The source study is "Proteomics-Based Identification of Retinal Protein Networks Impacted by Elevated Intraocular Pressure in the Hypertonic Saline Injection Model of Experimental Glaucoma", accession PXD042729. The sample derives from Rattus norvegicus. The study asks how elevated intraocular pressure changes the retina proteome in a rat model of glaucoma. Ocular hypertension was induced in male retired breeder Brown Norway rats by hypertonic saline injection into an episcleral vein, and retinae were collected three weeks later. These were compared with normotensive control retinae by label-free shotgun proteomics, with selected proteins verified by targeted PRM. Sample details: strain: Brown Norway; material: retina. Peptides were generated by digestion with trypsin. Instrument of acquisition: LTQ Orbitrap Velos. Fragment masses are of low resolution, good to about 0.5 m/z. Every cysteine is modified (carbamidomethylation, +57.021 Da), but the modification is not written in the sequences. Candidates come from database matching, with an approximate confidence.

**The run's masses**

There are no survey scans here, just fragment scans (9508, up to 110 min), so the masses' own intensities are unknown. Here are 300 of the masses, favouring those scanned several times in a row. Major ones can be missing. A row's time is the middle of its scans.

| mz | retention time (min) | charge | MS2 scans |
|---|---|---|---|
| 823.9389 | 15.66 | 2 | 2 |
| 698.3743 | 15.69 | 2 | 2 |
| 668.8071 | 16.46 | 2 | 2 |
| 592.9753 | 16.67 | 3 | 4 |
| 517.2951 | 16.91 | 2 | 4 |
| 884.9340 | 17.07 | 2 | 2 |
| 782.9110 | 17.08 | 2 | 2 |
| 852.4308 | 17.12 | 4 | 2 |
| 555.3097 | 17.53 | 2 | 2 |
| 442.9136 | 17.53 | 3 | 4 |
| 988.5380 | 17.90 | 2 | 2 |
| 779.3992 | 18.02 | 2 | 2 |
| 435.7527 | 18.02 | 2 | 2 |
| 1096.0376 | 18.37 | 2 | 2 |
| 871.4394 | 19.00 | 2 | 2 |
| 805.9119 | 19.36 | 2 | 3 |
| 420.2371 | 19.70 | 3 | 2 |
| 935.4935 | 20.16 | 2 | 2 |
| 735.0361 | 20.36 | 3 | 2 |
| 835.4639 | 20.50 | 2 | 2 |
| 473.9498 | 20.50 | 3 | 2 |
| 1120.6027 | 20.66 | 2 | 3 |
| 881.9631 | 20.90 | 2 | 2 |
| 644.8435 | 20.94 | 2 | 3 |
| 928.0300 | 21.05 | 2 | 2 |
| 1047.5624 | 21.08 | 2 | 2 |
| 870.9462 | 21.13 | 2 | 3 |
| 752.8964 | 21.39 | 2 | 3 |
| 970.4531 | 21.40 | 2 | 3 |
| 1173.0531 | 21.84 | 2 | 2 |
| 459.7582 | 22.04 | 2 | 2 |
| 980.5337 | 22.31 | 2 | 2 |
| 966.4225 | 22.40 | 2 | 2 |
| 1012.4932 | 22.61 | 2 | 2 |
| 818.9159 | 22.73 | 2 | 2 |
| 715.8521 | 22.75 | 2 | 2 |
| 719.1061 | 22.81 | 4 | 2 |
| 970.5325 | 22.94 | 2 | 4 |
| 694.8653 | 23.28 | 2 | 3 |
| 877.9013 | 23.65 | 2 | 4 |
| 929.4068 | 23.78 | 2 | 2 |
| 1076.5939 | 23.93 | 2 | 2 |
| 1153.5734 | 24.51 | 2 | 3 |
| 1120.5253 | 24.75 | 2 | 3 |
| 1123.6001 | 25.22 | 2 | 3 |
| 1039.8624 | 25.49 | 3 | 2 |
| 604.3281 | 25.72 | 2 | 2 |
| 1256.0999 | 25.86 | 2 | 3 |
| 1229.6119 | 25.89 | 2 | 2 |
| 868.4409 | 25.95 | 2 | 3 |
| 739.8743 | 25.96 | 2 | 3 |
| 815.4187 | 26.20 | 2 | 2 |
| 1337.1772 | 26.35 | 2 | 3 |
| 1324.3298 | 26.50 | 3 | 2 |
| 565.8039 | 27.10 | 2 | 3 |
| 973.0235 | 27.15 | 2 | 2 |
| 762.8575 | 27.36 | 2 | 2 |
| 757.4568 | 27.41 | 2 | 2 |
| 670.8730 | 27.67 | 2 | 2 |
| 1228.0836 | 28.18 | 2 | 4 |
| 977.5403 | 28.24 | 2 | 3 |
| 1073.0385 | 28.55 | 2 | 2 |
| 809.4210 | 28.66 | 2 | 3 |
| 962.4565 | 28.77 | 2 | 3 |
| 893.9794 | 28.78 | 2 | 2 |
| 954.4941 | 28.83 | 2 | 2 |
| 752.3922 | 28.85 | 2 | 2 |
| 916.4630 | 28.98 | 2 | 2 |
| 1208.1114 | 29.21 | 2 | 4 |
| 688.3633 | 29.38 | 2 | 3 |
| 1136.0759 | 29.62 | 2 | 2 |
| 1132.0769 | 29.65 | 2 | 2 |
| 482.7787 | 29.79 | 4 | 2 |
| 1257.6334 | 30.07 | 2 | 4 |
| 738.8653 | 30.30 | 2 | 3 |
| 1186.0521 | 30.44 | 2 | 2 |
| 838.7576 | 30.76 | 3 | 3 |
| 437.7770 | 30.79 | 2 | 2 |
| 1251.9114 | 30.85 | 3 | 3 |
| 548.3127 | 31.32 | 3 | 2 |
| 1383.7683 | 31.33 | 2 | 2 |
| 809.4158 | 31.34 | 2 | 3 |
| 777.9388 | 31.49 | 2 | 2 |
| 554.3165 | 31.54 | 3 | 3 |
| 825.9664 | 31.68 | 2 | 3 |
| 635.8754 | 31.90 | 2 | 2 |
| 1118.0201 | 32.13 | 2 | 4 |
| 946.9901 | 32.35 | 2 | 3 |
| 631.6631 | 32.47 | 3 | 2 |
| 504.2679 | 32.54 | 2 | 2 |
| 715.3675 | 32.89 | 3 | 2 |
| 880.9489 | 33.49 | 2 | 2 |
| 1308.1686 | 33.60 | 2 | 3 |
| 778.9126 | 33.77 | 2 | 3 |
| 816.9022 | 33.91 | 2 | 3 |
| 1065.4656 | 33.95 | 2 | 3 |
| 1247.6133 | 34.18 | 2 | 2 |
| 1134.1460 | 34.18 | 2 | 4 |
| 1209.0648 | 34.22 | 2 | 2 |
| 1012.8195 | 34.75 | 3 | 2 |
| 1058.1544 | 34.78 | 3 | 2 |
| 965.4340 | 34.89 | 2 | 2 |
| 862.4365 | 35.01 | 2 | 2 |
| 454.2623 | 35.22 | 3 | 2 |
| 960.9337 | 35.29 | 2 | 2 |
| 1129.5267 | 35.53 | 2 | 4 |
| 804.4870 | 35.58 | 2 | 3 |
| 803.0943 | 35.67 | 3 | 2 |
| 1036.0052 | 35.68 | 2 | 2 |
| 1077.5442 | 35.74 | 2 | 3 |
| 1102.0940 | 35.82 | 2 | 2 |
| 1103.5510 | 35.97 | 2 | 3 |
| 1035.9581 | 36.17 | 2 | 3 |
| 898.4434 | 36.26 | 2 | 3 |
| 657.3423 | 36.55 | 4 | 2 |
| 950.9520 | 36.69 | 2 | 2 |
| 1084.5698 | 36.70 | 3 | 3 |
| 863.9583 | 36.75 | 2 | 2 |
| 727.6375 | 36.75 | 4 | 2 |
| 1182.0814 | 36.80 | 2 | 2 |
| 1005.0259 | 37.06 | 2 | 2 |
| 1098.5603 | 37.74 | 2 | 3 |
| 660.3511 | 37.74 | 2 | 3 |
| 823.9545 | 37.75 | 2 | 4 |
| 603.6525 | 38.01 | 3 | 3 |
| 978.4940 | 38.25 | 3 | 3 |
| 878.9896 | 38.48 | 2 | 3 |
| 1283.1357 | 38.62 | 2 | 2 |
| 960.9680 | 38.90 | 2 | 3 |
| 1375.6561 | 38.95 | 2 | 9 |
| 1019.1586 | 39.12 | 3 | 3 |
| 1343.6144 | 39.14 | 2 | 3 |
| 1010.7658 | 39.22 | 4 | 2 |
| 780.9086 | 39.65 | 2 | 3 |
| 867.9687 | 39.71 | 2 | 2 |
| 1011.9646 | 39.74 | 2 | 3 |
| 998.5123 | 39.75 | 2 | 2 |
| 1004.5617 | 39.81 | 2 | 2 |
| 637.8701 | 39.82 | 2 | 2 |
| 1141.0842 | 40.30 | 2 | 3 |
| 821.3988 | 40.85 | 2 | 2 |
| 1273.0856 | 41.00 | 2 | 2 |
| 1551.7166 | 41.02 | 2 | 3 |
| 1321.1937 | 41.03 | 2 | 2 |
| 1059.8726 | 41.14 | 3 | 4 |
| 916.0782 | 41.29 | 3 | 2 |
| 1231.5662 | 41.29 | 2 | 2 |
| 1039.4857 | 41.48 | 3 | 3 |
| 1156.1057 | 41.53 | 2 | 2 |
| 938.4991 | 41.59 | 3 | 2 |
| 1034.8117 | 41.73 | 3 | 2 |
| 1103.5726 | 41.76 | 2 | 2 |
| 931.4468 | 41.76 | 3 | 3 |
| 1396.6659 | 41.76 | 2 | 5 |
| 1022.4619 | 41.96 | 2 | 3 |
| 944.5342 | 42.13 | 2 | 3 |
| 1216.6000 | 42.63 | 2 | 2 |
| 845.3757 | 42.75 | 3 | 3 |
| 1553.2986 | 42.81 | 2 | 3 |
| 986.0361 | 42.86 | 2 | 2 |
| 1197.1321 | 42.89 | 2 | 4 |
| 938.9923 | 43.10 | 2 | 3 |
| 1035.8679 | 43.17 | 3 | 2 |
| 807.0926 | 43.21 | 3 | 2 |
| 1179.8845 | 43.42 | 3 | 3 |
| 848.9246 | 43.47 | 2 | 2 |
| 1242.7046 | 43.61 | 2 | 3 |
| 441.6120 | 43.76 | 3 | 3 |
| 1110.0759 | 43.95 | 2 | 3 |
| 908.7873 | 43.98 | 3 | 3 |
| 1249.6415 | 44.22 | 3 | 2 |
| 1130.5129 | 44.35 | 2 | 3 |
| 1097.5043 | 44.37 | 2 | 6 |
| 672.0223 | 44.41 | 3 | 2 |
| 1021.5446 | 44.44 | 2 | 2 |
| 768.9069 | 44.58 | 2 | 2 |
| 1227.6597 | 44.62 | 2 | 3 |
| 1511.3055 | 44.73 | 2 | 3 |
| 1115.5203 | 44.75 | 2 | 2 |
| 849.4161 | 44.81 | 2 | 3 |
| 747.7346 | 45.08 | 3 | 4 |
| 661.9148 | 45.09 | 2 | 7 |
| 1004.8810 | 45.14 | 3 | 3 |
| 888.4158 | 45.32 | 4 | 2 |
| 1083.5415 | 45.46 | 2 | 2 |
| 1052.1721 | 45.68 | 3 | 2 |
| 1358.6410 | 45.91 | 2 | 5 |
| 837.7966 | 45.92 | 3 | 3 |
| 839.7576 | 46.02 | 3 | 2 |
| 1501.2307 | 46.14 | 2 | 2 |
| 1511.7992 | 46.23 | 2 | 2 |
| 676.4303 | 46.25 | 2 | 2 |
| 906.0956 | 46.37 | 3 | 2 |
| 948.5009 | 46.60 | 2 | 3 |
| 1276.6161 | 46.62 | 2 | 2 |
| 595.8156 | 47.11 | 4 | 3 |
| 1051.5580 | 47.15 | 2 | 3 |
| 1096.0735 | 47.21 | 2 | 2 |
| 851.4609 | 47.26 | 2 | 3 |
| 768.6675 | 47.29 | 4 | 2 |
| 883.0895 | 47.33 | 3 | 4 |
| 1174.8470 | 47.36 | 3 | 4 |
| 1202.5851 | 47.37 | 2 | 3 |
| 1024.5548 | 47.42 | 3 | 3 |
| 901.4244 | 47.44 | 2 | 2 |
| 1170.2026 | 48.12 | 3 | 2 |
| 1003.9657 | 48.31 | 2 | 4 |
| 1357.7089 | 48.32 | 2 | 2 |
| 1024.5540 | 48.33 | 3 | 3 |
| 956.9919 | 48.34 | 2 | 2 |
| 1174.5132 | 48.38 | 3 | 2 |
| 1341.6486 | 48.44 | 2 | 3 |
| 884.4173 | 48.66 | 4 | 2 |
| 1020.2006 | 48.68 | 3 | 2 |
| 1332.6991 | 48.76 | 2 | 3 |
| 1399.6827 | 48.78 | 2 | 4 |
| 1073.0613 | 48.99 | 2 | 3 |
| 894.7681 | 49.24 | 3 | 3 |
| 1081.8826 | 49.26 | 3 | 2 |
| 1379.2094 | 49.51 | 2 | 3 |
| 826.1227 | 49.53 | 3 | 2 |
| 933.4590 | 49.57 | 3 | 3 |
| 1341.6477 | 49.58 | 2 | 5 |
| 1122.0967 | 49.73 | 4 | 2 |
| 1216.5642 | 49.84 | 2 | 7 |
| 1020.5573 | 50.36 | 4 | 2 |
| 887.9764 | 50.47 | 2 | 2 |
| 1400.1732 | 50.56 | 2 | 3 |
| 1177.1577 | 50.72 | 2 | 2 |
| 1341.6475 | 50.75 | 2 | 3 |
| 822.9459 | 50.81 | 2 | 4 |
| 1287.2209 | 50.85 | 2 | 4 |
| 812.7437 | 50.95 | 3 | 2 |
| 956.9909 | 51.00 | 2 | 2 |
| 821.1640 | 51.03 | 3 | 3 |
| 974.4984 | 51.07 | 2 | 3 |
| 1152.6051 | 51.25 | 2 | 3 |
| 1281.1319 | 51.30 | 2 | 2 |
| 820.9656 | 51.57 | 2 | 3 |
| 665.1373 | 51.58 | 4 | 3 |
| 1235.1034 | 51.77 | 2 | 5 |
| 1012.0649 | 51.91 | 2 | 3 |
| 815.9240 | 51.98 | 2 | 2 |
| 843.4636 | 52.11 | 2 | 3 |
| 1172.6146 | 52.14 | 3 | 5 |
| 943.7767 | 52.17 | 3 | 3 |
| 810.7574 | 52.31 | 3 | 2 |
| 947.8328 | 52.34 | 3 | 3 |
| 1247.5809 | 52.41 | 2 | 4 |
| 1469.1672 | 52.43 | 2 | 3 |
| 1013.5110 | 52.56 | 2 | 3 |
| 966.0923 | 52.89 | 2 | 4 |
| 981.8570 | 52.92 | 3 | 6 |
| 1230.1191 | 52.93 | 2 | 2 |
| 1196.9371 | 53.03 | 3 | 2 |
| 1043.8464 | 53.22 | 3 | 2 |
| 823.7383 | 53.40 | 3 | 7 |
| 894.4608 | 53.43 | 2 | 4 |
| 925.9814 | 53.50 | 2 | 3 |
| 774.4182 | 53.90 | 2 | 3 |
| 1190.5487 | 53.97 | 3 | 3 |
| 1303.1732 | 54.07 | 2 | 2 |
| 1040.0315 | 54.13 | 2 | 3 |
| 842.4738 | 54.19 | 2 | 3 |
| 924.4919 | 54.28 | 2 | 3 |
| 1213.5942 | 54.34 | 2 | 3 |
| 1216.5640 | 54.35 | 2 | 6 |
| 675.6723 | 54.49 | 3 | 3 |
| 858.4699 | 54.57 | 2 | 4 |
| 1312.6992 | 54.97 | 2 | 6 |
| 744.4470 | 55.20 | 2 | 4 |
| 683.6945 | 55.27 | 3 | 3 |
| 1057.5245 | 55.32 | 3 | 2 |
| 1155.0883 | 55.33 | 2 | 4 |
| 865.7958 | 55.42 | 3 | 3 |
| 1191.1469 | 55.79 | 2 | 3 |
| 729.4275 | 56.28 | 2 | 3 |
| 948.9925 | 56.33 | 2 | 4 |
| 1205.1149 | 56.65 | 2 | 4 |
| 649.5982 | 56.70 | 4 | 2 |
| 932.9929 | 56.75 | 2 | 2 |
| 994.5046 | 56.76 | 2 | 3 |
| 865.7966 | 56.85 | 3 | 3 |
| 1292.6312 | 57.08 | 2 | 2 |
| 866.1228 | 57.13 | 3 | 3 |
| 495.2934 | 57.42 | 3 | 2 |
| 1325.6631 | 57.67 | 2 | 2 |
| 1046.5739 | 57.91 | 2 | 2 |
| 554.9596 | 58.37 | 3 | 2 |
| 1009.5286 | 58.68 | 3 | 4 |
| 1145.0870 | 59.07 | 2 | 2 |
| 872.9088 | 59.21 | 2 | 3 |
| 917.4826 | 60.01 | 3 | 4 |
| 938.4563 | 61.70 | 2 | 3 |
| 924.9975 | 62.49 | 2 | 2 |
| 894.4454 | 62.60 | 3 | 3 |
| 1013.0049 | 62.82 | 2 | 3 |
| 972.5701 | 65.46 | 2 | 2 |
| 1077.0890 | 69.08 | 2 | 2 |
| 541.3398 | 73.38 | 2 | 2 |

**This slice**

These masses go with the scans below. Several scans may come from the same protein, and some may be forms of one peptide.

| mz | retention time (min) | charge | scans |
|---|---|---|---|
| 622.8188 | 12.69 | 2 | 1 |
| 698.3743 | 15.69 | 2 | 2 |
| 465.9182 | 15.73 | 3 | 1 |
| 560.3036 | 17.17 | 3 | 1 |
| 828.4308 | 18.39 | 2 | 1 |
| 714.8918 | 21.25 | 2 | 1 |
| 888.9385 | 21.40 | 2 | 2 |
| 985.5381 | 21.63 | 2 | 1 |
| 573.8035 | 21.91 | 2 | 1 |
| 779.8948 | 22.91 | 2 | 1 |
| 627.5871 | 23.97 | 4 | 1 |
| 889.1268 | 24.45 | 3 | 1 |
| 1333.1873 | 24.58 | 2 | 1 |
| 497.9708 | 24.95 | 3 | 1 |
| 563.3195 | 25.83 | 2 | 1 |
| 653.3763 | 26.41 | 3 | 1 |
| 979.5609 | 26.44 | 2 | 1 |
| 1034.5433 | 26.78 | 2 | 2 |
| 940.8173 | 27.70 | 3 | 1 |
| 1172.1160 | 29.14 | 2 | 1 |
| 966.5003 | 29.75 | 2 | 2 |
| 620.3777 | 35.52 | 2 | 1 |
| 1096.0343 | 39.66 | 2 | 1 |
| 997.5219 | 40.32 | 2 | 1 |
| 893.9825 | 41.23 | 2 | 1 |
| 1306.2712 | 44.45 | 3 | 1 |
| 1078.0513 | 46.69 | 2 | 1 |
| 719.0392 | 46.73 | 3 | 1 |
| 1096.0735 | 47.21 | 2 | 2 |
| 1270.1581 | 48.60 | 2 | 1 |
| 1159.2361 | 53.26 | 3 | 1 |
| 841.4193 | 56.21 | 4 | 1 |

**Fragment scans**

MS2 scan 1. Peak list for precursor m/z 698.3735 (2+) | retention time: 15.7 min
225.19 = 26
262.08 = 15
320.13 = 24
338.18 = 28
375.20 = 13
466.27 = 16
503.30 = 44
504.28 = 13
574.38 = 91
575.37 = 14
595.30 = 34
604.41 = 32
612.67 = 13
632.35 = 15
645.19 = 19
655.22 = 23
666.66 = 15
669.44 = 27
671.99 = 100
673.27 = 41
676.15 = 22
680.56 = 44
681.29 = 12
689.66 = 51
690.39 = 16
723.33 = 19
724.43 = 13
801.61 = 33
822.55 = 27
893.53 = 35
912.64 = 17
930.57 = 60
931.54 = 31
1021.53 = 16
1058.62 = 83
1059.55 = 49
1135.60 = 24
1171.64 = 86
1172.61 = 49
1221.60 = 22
Fragment assignments:
  225.19 b2+
  262.08 y2+
  320.13 b3-H2O+
  338.18 b3+
  375.20 y3+
  466.27 b4+
  503.30 y4+
  504.28 y4+ isotope
  574.38 y5+
  575.37 y5+ isotope
  595.30 b5+
  655.22 y11++
  673.27 y6+
  689.66 prec-H2O++
  723.33 b6+
  801.61 y7+
  822.55 b7+
  893.53 b8+
  930.57 y8+
  931.54 y8+ isotope
  1021.53 b9+
  1058.62 y9+
  1059.55 y9+ isotope
  1171.64 y10+
  1172.61 y10+ isotope
  1221.60 b11+
ID: SHLQEQVAQLSR 99%
From: Ciliary rootlet coiled-coil, rootletin (Crocc, A0A8I5ZM97)

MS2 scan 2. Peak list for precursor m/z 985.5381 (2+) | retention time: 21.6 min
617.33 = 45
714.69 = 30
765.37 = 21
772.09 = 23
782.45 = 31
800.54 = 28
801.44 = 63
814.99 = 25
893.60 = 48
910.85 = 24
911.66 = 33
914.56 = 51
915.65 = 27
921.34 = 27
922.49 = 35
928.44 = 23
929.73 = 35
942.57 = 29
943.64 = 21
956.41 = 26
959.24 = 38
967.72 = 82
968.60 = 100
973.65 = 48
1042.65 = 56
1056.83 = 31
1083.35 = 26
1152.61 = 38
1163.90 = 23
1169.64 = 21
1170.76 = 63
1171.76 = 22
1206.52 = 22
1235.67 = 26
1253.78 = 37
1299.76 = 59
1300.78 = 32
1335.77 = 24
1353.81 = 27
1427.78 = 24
Fragment assignments:
  617.33 y5+
  714.69 y12++
  772.09 y13++
  782.45 b7-H2O+
  800.54 b7+
  801.44 y7+
  893.60 y15++
  914.56 y8+
  915.65 y8+ isotope
  928.44 b8+
  1042.65 y9+
  1169.64 b10+
  1170.76 y10+
  1171.76 y10+ isotope
  1299.76 y11+
  1300.78 y11+ isotope
  1335.77 b12-H2O+
  1353.81 b12+
  1427.78 y12+
ID: LANEDKEQKLALLEEAR 99%
From: Ciliary rootlet coiled-coil, rootletin (Crocc, A0A8I5ZM97)

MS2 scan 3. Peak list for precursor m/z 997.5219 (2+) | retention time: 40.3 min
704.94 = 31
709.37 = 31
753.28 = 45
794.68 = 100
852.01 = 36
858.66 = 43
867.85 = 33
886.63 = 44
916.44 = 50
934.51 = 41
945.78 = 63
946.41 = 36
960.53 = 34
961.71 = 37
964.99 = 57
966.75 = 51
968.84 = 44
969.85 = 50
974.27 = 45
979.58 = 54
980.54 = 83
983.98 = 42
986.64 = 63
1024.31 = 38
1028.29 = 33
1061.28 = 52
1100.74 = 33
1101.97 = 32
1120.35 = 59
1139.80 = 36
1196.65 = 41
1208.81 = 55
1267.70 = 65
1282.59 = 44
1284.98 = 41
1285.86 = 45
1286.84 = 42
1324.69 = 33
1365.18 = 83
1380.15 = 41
Fragment assignments:
  709.37 b6+
  794.68 y13++
  852.01 y14++
  858.66 y7+
  986.64 y8+
  1285.86 y10+
  1286.84 y10+ isotope
ID: YQDSSQWLQIDLKEIK 90%
From: Retinoschisin (Rs1, A0A9K3Y6U2)

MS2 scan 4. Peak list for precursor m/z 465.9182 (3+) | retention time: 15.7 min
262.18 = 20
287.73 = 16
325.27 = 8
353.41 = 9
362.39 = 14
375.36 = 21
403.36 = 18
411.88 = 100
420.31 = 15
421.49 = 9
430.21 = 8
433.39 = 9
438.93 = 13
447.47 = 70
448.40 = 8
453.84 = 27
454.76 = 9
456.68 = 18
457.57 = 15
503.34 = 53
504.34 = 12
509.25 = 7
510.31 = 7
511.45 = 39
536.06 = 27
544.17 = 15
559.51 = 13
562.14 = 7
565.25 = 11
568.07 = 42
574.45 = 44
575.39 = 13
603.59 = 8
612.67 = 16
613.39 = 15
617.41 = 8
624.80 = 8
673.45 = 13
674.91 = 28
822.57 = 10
Same neutral mass as scan 1, in a different charge state and at about the same time. Shared peaks include scan 1's b7+, y2+, y3+, y4+, y5+ and y6+.
Fragment assignments:
  262.18 y2+
  287.73 y5++
  353.41 b6-H2O++
  362.39 b6++
  375.36 y3+
  411.88 b7++
  447.47 b8++
  503.34 y4+
  504.34 y4+ isotope
  511.45 b9++
  568.07 b10++
  574.45 y5+
  575.39 y5+ isotope
  673.45 y6+
  822.57 b7+
ID: SHLQEQVAQLSR 90%
From: Ciliary rootlet coiled-coil, rootletin (Crocc, A0A8I5ZM97)

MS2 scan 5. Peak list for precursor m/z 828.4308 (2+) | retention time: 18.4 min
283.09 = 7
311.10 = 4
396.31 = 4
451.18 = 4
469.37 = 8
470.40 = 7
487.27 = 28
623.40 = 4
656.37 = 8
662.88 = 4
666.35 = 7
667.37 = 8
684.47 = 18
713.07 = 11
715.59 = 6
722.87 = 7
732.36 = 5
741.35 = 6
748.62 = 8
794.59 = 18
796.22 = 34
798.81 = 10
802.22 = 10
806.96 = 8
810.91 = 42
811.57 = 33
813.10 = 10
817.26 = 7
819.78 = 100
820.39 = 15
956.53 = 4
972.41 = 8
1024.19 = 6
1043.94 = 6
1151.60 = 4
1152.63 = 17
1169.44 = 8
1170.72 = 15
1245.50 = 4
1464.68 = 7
Fragment assignments:
  396.31 b4-NH3+
  469.37 y4-H2O+
  487.27 y4+
  656.37 a6+
  666.35 b6-H2O+
  667.37 b6-NH3+
  684.47 b6+
  715.59 y6+
  741.35 b13++
  819.78 prec-H2O++
  820.39 prec-NH3++
  972.41 y8+
  1151.60 b10-H2O+
  1152.63 b10-NH3+
  1169.44 b10+
  1464.68 b13-NH3+
ID: QLNGRDQELDQALR 90%
From: Ciliary rootlet coiled-coil, rootletin (Crocc, A0A8I5ZM97)

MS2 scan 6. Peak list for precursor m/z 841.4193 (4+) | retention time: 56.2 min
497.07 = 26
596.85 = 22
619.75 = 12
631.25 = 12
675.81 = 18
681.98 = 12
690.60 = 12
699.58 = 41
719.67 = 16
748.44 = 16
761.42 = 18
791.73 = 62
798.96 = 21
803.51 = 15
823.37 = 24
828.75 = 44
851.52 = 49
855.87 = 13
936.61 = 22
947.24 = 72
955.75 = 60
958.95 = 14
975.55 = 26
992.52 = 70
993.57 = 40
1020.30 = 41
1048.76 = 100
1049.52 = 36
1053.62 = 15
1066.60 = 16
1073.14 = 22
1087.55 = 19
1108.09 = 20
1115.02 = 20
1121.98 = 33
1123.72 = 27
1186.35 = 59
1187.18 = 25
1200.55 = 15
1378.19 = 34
Fragment assignments:
  497.07 y8++
  699.58 b19+++
  748.44 y6-H2O+ or b20+++
  798.96 b15++
  855.87 b16++
  955.75 b18++
  975.55 y8-NH3+
  992.52 y8+
  993.57 y8+ isotope
  1048.76 b19++
  1073.14 b28+++
  1121.98 b20++
  1186.35 b21++
ID: NIIHGSDSVESAEKEISLWFQPEELVDYK 90%
From: Nucleoside diphosphate kinase A (Nme1, Q05982)

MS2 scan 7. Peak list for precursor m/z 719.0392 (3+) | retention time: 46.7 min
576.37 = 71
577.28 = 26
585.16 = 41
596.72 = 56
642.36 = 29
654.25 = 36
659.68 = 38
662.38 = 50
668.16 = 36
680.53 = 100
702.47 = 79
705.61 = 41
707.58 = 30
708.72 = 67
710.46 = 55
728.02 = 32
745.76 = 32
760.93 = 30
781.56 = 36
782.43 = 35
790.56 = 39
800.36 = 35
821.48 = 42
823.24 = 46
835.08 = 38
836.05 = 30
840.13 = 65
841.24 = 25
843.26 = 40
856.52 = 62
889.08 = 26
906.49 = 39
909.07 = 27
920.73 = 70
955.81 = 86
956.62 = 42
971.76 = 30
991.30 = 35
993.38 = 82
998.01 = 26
Fragment assignments:
  576.37 y5+
  577.28 y5+ isotope
  668.16 b12++
  790.56 b15++
  821.48 y8+
  840.13 b16++
  955.81 b18++
  991.30 b19++
  993.38 y18++
ID: LGFTGLRAEELFSSAVCAAR 80%
From: Chronophin (Pdxp, Q8VD52), if the peptide is right

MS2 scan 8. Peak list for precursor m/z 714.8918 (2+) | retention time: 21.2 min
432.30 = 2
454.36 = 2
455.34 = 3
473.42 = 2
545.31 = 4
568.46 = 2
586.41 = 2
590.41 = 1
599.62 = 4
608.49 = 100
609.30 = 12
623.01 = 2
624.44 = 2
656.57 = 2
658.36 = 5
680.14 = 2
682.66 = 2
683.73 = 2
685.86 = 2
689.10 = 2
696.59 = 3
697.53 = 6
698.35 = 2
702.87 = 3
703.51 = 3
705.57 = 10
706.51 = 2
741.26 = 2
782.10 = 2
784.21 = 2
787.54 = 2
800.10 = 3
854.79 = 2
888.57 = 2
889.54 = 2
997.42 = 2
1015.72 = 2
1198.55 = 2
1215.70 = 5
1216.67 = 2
Fragment assignments:
  545.31 y4+
  608.49 y10++
  624.44 b7-H2O+
  658.36 y5+
  705.57 prec-H2O++
  997.42 b10+
  1215.70 y10+
  1216.67 y10+ isotope
ID: GGVPETTELLKER 99%
From: Aldehyde dehydrogenase, dimeric NADP-preferring (Aldh3a1, P11883)

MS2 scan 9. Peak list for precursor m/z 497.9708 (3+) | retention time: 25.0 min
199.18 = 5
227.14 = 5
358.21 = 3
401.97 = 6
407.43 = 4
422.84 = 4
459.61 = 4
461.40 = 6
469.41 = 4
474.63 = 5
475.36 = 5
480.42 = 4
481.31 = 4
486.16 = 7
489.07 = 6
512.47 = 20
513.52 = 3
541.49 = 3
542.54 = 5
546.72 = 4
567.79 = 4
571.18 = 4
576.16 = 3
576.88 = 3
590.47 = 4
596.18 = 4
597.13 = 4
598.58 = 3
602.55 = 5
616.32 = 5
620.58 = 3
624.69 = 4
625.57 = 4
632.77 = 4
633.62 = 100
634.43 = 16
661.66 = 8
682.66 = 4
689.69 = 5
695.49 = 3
Fragment assignments:
  199.18 a2+
  227.14 b2+
  469.41 b4+
  512.47 y9++
  633.62 y11++
ID: LINQPLPDLKNVK 60%
From: Microtubule-associated protein 2 (Map2, P15146), if the peptide is right

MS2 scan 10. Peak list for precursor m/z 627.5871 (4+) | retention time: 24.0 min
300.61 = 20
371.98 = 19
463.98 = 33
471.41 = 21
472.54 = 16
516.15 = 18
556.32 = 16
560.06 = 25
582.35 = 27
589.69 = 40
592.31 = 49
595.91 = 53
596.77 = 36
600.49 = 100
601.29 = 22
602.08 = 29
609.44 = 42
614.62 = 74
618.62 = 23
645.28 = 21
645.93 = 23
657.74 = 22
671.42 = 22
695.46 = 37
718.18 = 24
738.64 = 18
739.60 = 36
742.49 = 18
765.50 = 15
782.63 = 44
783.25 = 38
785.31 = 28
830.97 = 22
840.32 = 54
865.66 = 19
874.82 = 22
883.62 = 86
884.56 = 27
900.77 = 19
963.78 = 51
Fragment assignments:
  371.98 b7++
  516.15 b10++ or y14-H2O+++
  560.06 b11++
  582.35 b6+
  589.69 y16+++
  645.28 y11++
  695.46 y12++
  742.49 b7+
  782.63 y14++
  840.32 y15++
  883.62 y16++
  963.78 y17++
ID: RGLSPACSDSSTLTLIHSALHKR 90%
From: Ciliary rootlet coiled-coil, rootletin (Crocc, A0A8I5ZM97)

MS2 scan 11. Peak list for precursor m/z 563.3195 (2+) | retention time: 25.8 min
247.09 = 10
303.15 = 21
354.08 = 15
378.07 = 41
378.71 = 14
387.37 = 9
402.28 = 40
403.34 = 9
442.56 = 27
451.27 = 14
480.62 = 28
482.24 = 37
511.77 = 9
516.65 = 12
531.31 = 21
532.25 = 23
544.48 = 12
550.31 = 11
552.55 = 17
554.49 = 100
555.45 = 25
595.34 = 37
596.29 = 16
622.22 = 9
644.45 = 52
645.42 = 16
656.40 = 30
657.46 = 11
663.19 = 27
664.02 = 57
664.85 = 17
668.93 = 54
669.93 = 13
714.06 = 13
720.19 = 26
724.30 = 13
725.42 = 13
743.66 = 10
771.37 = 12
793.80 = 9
Fragment assignments:
  303.15 y2+
  354.08 b3+
  402.28 y3+
  403.34 y3+ isotope
  451.27 y7++
  482.24 b4+
  531.31 y4+
  554.49 prec-H2O++
  595.34 b5+
  596.29 b5+ isotope
  644.45 y5+
  645.42 y5+ isotope
  724.30 b6+
ID: (-17.03)-QLEQLEVKR 99%
From: Ciliary rootlet coiled-coil, rootletin (Crocc, A0A8I5ZM97)

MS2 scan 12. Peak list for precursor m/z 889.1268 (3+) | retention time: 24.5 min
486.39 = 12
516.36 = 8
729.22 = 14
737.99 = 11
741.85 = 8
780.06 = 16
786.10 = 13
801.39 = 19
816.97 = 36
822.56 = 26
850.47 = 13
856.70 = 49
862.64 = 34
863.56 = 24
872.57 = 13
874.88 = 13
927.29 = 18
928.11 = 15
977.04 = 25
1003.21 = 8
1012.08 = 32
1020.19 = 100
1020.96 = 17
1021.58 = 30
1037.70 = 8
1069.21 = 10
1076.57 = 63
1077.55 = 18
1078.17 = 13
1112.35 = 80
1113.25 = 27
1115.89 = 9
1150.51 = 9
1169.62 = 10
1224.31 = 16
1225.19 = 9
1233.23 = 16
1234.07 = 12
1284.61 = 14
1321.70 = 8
Fragment assignments:
  516.36 y4+
  741.85 y19+++
  822.56 y21+++
  862.64 y14++
  927.29 y15++
  1020.19 y17++
  1076.57 y18++
  1112.35 y19++
  1224.31 y21-H2O++
  1233.23 y21++
ID: VTELALSVEHLQNQNTEKDQVNR 90%
From: Ciliary rootlet coiled-coil, rootletin (Crocc, A0A8I5ZM97)

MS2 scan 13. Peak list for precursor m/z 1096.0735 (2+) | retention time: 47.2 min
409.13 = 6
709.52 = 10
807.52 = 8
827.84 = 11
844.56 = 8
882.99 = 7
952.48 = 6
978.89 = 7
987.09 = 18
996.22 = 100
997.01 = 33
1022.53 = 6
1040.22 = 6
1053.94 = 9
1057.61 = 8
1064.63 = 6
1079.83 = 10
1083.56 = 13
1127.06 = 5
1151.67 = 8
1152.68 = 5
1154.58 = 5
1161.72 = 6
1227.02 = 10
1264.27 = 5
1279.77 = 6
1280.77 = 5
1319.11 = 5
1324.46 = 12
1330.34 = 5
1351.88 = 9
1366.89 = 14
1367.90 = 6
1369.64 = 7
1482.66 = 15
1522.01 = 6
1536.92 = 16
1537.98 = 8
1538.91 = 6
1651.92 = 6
Fragment assignments:
  409.13 b4-H2O+
  709.52 y6+
  807.52 b8-H2O+
  882.99 y16++
  987.09 y18-H2O++
  996.22 y18++
  1151.67 y10+
  1279.77 y11+
  1280.77 y11+ isotope
  1351.88 b13-H2O+
  1366.89 y12+
  1367.90 y12+ isotope
  1369.64 b13+
  1482.66 b14+
  1536.92 y14+
  1537.98 y14+ isotope
  1651.92 y15+
ID: SLPEIDGLSKETVLSSWMAK 99%
From: Calcium-dependent secretion activator 1 (Cadps, Q62717)

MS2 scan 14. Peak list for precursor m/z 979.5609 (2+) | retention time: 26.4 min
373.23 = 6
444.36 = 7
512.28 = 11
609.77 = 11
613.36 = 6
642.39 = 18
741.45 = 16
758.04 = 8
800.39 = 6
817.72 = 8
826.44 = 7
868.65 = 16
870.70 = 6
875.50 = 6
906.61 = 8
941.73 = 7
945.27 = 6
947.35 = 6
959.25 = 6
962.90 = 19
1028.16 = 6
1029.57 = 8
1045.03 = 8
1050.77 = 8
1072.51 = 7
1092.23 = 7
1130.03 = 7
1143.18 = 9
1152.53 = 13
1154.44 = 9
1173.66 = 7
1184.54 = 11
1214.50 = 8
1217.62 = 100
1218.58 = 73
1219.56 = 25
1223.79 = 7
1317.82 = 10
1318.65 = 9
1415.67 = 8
Fragment assignments:
  373.23 y3+
  444.36 b4+
  609.77 y11++
  642.39 b6+
  741.45 b7+
  758.04 y14++
  906.61 b17++
  1217.62 y11+
  1218.58 y11+ isotope
  1415.67 y13+
ID: LQSDVVVPAPQSHQVLIK 90%
From: Quinone oxidoreductase (Cryz, Q6AYT0)

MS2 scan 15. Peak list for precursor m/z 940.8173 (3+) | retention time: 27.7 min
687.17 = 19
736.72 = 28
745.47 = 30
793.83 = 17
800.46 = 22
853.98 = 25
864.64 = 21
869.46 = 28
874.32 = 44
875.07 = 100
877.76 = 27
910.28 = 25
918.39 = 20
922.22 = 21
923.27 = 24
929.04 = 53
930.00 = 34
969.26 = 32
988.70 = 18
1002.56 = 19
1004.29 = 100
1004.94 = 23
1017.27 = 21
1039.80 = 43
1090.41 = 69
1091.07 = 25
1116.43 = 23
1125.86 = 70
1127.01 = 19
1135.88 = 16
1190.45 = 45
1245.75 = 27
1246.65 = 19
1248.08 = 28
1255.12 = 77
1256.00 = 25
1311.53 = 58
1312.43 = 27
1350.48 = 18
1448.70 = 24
Fragment assignments:
  736.72 y13++
  745.47 y7+
  793.83 y22+++
  800.46 y14++
  864.64 y15++
  874.32 y8+
  910.28 b17++
  1002.56 y9+
  1004.29 y18++
  1039.80 y19++
  1090.41 y20++
  1125.86 y21++
  1190.45 y22++
  1245.75 y23-H2O++
  1255.12 y23++
  1311.53 y24++
  1448.70 b14+
ID: AQLEEATAAHAQQVKELQEQTGNLGR 99%
From: Ciliary rootlet coiled-coil, rootletin (Crocc, A0A8I5ZM97)

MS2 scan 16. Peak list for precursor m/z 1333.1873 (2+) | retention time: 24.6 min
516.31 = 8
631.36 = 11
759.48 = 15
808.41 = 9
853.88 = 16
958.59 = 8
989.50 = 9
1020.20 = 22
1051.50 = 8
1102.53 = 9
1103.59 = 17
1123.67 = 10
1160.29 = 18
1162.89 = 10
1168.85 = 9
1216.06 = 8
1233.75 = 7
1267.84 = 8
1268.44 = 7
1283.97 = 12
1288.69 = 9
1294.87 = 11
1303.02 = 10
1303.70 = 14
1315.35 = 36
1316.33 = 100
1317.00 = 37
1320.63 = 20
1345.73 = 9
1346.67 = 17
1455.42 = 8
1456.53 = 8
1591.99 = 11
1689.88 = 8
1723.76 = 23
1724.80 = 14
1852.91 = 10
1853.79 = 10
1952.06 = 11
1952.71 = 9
Fragment assignments:
  516.31 y4+
  631.36 y5+
  759.48 y6+
  989.50 y8+
  1020.20 y17++
  1051.50 a10+
  1103.59 y9+
  1168.85 y20++
  1283.97 y22++
  1303.70 b12-NH3+
  1320.63 b12+
  1345.73 y11+
  1723.76 y14+
  1724.80 y14+ isotope
  1852.91 y15+
  1853.79 y15+ isotope
  1952.06 y16+
ID: VTELALSVEHLQNQNTEKDQVNR 99%
From: Ciliary rootlet coiled-coil, rootletin (Crocc, A0A8I5ZM97)

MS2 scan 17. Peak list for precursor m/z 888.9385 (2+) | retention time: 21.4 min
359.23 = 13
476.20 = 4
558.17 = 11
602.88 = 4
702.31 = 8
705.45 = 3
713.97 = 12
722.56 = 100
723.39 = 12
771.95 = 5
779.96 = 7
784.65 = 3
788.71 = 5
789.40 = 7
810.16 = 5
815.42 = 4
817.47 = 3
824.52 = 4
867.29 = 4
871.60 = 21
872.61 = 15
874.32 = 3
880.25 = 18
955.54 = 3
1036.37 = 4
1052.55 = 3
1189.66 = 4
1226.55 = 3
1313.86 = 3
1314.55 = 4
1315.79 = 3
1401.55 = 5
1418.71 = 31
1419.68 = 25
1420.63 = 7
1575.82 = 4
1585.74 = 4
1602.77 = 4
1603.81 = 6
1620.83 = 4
Fragment assignments:
  359.23 b4+
  702.31 b7+
  789.40 a8+
  817.47 b8+
  880.25 prec-H2O++
  1401.55 y13-NH3+
  1418.71 y13+
  1419.68 y13+ isotope
ID: SSLAETLDSTGSLDPQR 45%
From: Solute carrier family 23 member 2 (Slc23a2, Q9WTW8), if the peptide is right

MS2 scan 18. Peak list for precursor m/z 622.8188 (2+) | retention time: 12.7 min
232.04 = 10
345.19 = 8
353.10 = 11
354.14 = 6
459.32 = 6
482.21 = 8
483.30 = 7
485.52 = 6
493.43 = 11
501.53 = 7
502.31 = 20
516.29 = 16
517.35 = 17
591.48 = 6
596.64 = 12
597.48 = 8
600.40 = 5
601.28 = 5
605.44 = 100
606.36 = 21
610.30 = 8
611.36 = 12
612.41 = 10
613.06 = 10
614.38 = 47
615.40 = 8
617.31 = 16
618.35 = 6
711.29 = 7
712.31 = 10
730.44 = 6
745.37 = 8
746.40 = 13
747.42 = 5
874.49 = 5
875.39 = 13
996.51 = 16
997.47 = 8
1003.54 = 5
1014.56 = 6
Fragment assignments:
  232.04 y2+
  345.19 y3+
  353.10 b3-H2O+
  459.32 y4+
  482.21 b4-H2O+
  516.29 y5+
  610.30 b5-H2O+
  617.31 y6+
  618.35 y6+ isotope
  711.29 b6-H2O+
  712.31 b6-NH3+
  745.37 y7+
  874.49 y8+
  996.51 b9-NH3+
  997.47 b9-NH3+ isotope
ID: ELQEQTGNLGR 99%
From: Ciliary rootlet coiled-coil, rootletin (Crocc, A0A8I5ZM97)

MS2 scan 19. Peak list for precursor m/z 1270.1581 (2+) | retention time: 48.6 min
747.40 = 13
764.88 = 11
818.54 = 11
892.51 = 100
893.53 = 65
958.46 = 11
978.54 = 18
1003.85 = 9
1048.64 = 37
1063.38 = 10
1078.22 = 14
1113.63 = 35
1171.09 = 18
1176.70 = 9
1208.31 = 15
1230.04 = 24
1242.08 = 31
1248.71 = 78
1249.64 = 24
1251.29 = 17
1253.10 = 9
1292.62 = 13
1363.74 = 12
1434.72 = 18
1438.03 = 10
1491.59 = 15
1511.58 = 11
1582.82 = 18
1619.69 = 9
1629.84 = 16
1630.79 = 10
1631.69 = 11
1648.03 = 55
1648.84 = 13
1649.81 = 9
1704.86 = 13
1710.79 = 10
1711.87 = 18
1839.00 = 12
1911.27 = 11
Fragment assignments:
  892.51 y8+
  893.53 y8+ isotope
  958.46 b9+
  1048.64 y10+
  1113.63 y21++
  1171.09 y22++
  1176.70 b11+
  1248.71 y12+
  1249.64 y12+ isotope
  1363.74 y13+
  1434.72 y14+
  1629.84 b16-H2O+
  1648.03 b16+
  1648.84 b16+ isotope
  1710.79 y16+
  1839.00 y17+
ID: VVDNTTAKEFADSLGVPFLETSAK 90%
From: Ras-related protein Rab-1B (Rab1b, P10536)

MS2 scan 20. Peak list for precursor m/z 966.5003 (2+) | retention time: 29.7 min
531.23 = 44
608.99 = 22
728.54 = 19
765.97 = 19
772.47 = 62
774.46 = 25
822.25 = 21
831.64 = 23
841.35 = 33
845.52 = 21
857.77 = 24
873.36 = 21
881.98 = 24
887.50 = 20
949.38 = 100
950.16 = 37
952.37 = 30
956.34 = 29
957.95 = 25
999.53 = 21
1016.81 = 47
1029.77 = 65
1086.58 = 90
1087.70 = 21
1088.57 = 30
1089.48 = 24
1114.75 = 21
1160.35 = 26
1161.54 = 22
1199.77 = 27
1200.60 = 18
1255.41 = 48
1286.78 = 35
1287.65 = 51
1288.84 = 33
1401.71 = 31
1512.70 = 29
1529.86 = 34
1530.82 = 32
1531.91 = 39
Fragment assignments:
  531.23 y4+
  772.47 y6+
  822.25 y14++
  857.77 y15++
  887.50 y7+
  1086.58 y9+
  1087.70 y9+ isotope
  1199.77 y10+
  1200.60 y10+ isotope
  1286.78 y11+
  1401.71 b13+
  1512.70 b14-H2O+ or y13-NH3+
  1529.86 y13+
ID: MSALNESLAQDKLELNR 99%
From: Ciliary rootlet coiled-coil, rootletin (Crocc, A0A8I5ZM97)

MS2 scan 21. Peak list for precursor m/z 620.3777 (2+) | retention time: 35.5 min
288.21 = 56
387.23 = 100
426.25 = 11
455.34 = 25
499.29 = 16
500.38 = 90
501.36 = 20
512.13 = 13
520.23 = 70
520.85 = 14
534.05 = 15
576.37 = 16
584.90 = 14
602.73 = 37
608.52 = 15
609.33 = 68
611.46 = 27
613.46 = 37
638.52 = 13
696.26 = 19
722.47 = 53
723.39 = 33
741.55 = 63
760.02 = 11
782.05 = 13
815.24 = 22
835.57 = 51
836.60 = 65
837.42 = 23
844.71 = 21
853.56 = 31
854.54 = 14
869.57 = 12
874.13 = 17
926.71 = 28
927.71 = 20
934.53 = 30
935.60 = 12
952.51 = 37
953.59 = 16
Fragment assignments:
  288.21 y2+
  387.23 y3+
  499.29 b5+
  500.38 y4+
  501.36 y4+ isotope
  520.23 y9++
  609.33 b6-H2O+
  611.46 prec-H2O++
  613.46 y5+
  741.55 y6+
  853.56 b8+
  854.54 b8+ isotope
  869.57 y7+
  926.71 y8+
  927.71 y8+ isotope
  934.53 b9-H2O+
  935.60 b9-H2O+ isotope
  952.51 b9+
  953.59 b9+ isotope
ID: EALGQQILVLR 99%
From: Ciliary rootlet coiled-coil, rootletin (Crocc, A0A8I5ZM97)

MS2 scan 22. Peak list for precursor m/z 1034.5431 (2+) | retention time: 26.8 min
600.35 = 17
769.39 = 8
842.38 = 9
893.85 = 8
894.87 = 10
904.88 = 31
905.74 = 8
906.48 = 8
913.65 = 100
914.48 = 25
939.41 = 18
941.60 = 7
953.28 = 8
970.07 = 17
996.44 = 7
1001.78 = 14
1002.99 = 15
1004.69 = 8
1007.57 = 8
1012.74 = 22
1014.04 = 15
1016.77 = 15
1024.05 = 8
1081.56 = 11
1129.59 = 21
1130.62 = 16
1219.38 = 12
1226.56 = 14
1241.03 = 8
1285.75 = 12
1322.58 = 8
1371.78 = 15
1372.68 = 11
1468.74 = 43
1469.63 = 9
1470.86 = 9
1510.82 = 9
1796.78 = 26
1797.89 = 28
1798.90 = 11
Fragment assignments:
  600.35 y5+
  842.38 y7+
  904.88 y16-H2O++
  913.65 y16++
  939.41 b8+
  1129.59 y10+
  1130.62 y10+ isotope
  1226.56 b11+
  1322.58 b12-NH3+
  1371.78 y12+
  1372.68 y12+ isotope
  1468.74 b13+
  1469.63 b13+ isotope
  1510.82 y13-NH3+
  1796.78 b16+
  1797.89 b16+ isotope
ID: LEQAVRLETGELEAQEPR 90%
From: Ciliary rootlet coiled-coil, rootletin (Crocc, A0A8I5ZM97)

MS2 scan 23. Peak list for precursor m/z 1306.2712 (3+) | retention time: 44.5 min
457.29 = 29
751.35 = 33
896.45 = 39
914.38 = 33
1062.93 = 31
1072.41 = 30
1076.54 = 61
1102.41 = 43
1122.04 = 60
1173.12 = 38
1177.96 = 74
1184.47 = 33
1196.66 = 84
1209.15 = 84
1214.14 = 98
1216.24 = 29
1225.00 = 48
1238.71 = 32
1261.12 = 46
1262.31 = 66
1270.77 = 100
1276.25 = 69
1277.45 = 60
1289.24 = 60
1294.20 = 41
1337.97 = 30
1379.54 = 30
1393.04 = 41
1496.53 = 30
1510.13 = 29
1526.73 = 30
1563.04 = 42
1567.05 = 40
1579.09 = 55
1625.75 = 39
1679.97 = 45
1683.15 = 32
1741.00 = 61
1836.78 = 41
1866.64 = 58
Fragment assignments:
  1076.54 y30+++
  1122.04 y31+++
  1184.47 b33+++
  1196.66 y23++
  1238.71 b34+++
  1496.53 y15+
  1563.04 y29++
  1679.97 b15+ or b31-H2O++
ID: DYFGAHTYELLSKPGEFIHTNWTGHGGSVSSSSYNA 60%
From: 6-phosphogluconate dehydrogenase, decarboxylating (Pgd, P85968), if the peptide is right

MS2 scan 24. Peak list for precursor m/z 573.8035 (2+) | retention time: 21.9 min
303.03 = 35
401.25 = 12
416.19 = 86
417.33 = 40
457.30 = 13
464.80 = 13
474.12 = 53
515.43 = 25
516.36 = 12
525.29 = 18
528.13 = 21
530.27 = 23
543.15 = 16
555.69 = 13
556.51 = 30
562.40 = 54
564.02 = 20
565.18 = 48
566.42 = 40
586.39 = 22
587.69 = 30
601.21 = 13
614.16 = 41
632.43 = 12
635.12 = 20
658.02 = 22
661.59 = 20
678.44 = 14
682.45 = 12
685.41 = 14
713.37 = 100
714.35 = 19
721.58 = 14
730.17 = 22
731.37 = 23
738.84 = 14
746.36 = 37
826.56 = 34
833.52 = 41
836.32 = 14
Fragment assignments:
  303.03 y2+
  401.25 b4+
  416.19 y3+
  474.12 y8++
  515.43 y4+
  543.15 b5-H2O+
  565.18 prec-H2O++
  586.39 y5+
  632.43 b6+
  713.37 b7-H2O+
  714.35 b7-H2O+ isotope
  731.37 b7+
  746.36 y6+
  833.52 y7+
ID: EALSCAVLQR 99%
From: Ciliary rootlet coiled-coil, rootletin (Crocc, A0A8I5ZM97)

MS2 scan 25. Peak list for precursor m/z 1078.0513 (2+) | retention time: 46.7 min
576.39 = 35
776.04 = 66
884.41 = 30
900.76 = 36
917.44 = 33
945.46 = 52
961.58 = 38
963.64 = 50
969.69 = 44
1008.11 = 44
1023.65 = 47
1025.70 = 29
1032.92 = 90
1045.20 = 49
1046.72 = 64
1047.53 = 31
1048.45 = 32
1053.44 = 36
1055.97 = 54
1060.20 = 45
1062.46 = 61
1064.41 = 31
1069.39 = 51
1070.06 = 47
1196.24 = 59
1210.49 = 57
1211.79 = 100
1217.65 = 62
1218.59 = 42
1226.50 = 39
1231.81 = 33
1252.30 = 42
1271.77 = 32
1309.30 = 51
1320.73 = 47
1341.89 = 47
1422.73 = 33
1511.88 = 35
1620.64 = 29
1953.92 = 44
Fragment assignments:
  576.39 y5+
  945.46 b9+
  1069.39 prec-H2O++
  1210.49 y11+
ID: LGFTGLRAEELFSSAVCAAR 60%
From: Chronophin (Pdxp, Q8VD52), if the peptide is right

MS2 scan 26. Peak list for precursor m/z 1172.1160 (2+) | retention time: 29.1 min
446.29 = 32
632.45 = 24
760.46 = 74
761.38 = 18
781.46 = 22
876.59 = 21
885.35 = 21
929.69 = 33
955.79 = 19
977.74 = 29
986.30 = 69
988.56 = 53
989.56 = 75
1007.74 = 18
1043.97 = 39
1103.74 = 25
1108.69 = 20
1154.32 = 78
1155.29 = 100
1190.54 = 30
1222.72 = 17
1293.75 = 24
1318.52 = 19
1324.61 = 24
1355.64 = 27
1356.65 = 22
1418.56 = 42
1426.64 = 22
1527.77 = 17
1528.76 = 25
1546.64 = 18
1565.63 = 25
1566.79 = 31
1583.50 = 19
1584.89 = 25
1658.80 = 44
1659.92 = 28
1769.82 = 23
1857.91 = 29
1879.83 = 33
Fragment assignments:
  446.29 y4+
  632.45 y6+
  760.46 y7+
  761.38 y7+ isotope
  781.46 b7-NH3+
  929.69 y17++
  986.30 y18++
  988.56 y9+
  1007.74 b9-H2O+
  1043.97 y19++
  1103.74 y10+
  1190.54 y11+
  1222.72 b11-H2O+
  1318.52 y12+
  1355.64 b12+
  1356.65 b12+ isotope
  1527.77 y14-H2O+
  1528.76 y14-NH3+
  1565.63 b14-H2O+
  1566.79 b14-NH3+
  1658.80 y15+
  1659.92 y15+ isotope
  1769.82 y16-NH3+
  1857.91 y17+
  1879.83 b17-H2O+
ID: EKDLAQLQVQSDLDKADLSAR 99%
From: Ciliary rootlet coiled-coil, rootletin (Crocc, A0A8I5ZM97)

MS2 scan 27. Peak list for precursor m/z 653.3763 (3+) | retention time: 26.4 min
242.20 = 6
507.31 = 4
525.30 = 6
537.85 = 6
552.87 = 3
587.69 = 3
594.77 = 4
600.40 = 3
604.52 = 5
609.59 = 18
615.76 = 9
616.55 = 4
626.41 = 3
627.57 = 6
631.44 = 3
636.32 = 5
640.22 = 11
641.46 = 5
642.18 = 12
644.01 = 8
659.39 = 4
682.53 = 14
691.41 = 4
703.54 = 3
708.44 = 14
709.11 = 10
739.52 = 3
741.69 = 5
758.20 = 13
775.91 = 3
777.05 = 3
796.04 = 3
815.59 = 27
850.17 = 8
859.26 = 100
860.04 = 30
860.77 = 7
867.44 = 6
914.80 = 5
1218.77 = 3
Same neutral mass as scan 14, in a different charge state and at about the same time. Shared peaks include that scan's b6+, y11++ and y14++.
Fragment assignments:
  600.40 y5+
  609.59 y11++
  615.76 y17+++
  642.18 b6+
  708.44 y13++
  758.20 y14++
  815.59 y15++
  850.17 b16++ or y16-H2O++
  859.26 y16++
ID: LQSDVVVPAPQSHQVLIK 99%
From: Quinone oxidoreductase (Cryz, Q6AYT0)

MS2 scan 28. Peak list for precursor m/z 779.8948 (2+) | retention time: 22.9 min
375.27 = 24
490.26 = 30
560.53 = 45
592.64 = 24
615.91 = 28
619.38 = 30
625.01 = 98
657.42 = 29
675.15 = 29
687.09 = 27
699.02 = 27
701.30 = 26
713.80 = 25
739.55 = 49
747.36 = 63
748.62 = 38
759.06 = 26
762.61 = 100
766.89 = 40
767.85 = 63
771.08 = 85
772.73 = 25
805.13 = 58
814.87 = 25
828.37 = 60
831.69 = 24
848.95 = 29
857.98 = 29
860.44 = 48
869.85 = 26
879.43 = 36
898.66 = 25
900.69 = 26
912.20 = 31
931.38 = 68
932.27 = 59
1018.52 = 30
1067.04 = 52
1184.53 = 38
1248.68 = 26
Fragment assignments:
  375.27 y3+
  490.26 y4+
  560.53 y10++
  615.91 y11-H2O++
  619.38 y5+
  625.01 y11++
  747.36 y6+
  771.08 prec-H2O++
  860.44 y7+
  931.38 y8+
  1018.52 y9+
  1184.53 b10+
  1248.68 y11+
ID: YFETSALKEDVTR 99%
From: Microtubule-associated protein 2 (Map2, P15146)

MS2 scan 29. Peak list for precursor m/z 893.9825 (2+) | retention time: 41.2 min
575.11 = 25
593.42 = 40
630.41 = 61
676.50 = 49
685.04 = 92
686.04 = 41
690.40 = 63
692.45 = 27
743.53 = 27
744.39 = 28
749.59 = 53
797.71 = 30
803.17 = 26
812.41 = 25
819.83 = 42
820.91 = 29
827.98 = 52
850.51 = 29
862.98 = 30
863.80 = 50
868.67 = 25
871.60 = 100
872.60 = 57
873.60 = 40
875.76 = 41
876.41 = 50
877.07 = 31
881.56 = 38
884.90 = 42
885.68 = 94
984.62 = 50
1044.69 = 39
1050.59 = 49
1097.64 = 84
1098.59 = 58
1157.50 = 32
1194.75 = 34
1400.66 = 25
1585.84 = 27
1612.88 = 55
Fragment assignments:
  575.11 b5+
  630.41 y6+
  685.04 y12++
  690.40 b6+
  743.53 y7+
  749.59 y13++
  803.17 b7+
  871.60 y8+
  872.60 y8+ isotope
  884.90 prec-H2O++
  984.62 y9+
  1044.69 b9+
  1097.64 y10+
  1098.59 y10+ isotope
  1157.50 b10+
  1400.66 b13+
  1612.88 b15+
ID: MGTERDLLQLGGELVR 99%
From: Ciliary rootlet coiled-coil, rootletin (Crocc, A0A8I5ZM97)

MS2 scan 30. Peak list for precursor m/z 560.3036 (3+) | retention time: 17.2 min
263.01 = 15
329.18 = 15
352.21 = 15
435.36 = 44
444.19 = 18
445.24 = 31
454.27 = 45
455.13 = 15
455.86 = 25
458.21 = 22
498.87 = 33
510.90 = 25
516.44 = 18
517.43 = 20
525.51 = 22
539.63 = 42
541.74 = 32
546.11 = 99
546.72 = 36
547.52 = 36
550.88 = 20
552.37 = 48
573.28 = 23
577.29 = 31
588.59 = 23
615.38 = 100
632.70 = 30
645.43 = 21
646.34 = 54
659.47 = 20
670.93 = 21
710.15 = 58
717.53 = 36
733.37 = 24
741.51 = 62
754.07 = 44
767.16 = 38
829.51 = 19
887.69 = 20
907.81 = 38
Fragment assignments:
  435.36 y12+++
  454.27 b8++
  510.90 b9++
  541.74 y14+++
  546.72 y5+
  577.29 b5+
  659.47 y6+
  733.37 y13++
  767.16 b14++
  887.69 y8+
ID: GRYEASQDLLGSVRK 99%
From: Ciliary rootlet coiled-coil, rootletin (Crocc, A0A8I5ZM97)

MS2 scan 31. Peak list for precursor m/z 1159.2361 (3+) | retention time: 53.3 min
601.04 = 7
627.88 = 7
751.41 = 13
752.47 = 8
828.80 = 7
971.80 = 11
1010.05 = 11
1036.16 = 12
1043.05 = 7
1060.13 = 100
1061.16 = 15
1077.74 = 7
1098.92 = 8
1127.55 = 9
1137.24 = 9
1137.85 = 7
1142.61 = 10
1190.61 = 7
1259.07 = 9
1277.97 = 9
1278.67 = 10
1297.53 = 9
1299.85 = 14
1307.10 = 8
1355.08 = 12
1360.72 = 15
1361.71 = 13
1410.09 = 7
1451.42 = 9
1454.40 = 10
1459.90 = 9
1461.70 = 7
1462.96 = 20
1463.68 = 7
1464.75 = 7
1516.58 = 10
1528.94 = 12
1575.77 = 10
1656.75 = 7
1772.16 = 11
Fragment assignments:
  751.41 y6+
  752.47 y6+ isotope
  828.80 b15++
  1043.05 b19++
  1077.74 y28+++
  1190.61 y10-NH3+
  1278.67 y11+
  1307.10 b24++
  1410.09 y24++
  1459.90 y25++
  1528.94 b28++
  1772.16 b16+
ID: SASLAQVNDMLREQLDQANLANQTLSEDICK 90%
From: Ciliary rootlet coiled-coil, rootletin (Crocc, A0A8I5ZM97)

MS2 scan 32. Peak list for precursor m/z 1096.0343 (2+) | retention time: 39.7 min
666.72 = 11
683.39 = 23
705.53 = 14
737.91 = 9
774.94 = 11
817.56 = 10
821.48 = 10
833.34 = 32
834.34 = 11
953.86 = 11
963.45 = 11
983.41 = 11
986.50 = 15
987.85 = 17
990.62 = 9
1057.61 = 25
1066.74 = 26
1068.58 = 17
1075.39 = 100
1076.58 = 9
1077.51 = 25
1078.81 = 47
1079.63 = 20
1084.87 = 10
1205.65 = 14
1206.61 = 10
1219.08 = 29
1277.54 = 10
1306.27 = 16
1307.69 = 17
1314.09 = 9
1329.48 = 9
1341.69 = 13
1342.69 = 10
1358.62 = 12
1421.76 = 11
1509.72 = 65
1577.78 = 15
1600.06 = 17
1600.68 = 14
Fragment assignments:
  683.39 b7+
  705.53 y6+
  833.34 y7+
  834.34 y7+ isotope
  986.50 b10+
  1205.65 y11+
  1206.61 y11+ isotope
  1341.69 b14-NH3+
  1342.69 b14-NH3+ isotope
  1358.62 b14+
  1421.76 y13+
ID: DLAQAALSDTESGVQLSNSER 90%
From: Ciliary rootlet coiled-coil, rootletin (Crocc, A0A8I5ZM97)

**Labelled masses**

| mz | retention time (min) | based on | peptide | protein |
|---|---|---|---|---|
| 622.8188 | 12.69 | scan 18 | ELQEQTGNLGR | Crocc |
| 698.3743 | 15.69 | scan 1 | SHLQEQVAQLSR | Crocc |
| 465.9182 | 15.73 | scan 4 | SHLQEQVAQLSR | Crocc |
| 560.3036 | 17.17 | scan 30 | GRYEASQDLLGSVRK | Crocc |
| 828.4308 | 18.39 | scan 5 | QLNGRDQELDQALR | Crocc |
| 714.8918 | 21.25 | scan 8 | GGVPETTELLKER | Aldh3a1 |
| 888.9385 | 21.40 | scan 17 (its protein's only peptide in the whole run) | SSLAETLDSTGSLDPQR (only a guess) | Slc23a2, if the peptide is right (rests on one peptide) |
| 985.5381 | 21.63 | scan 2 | LANEDKEQKLALLEEAR | Crocc |
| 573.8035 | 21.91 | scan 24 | EALSCAVLQR | Crocc |
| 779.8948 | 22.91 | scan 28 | YFETSALKEDVTR | Map2 |
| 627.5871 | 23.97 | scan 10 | RGLSPACSDSSTLTLIHSALHKR | Crocc |
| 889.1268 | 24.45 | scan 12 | VTELALSVEHLQNQNTEKDQVNR | Crocc |
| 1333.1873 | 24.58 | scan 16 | VTELALSVEHLQNQNTEKDQVNR | Crocc |
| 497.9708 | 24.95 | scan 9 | LINQPLPDLKNVK (uncertain) | Map2, if the peptide is right |
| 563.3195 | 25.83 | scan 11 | (-17.03)-QLEQLEVKR | Crocc |
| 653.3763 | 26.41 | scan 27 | LQSDVVVPAPQSHQVLIK | Cryz |
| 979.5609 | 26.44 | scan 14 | LQSDVVVPAPQSHQVLIK | Cryz |
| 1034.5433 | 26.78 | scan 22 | LEQAVRLETGELEAQEPR | Crocc |
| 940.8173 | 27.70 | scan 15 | AQLEEATAAHAQQVKELQEQTGNLGR | Crocc |
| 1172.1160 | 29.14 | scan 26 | EKDLAQLQVQSDLDKADLSAR | Crocc |
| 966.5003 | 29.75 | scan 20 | MSALNESLAQDKLELNR | Crocc |
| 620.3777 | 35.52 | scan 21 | EALGQQILVLR | Crocc |
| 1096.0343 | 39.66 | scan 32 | DLAQAALSDTESGVQLSNSER | Crocc |
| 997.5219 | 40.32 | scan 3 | YQDSSQWLQIDLKEIK | Rs1 |
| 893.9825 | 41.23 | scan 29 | MGTERDLLQLGGELVR | Crocc |
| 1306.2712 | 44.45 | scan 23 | DYFGAHTYELLSKPGEFIHTNWTGHGGSVSSSSYNA (uncertain) | Pgd, if the peptide is right |
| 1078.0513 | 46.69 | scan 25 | LGFTGLRAEELFSSAVCAAR (uncertain) | Pdxp, if the peptide is right |
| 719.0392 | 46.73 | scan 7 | LGFTGLRAEELFSSAVCAAR (uncertain) | Pdxp, if the peptide is right |
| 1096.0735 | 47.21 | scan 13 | SLPEIDGLSKETVLSSWMAK | Cadps |
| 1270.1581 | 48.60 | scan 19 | VVDNTTAKEFADSLGVPFLETSAK | Rab1b |
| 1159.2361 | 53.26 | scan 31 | SASLAQVNDMLREQLDQANLANQTLSEDICK | Crocc |
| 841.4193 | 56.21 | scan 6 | NIIHGSDSVESAEKEISLWFQPEELVDYK | Nme1 |

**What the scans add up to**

- Scans 1, 2, 4, 5, 10, 11, 12, 15, 16, 18, 20, 21, 22, 24, 26, 29, 30, 31 and 32: 17 peptides of Ciliary rootlet coiled-coil, rootletin (Crocc, A0A8I5ZM97). These scans cover residues 120-137, 231-261, 317-332, 380-423, 457-477, 511-533, 542-556, 669-677, 689-698, 743-759, 818-828, 832-857, 1124-1149 and 1240-1256 of its 1986 residues.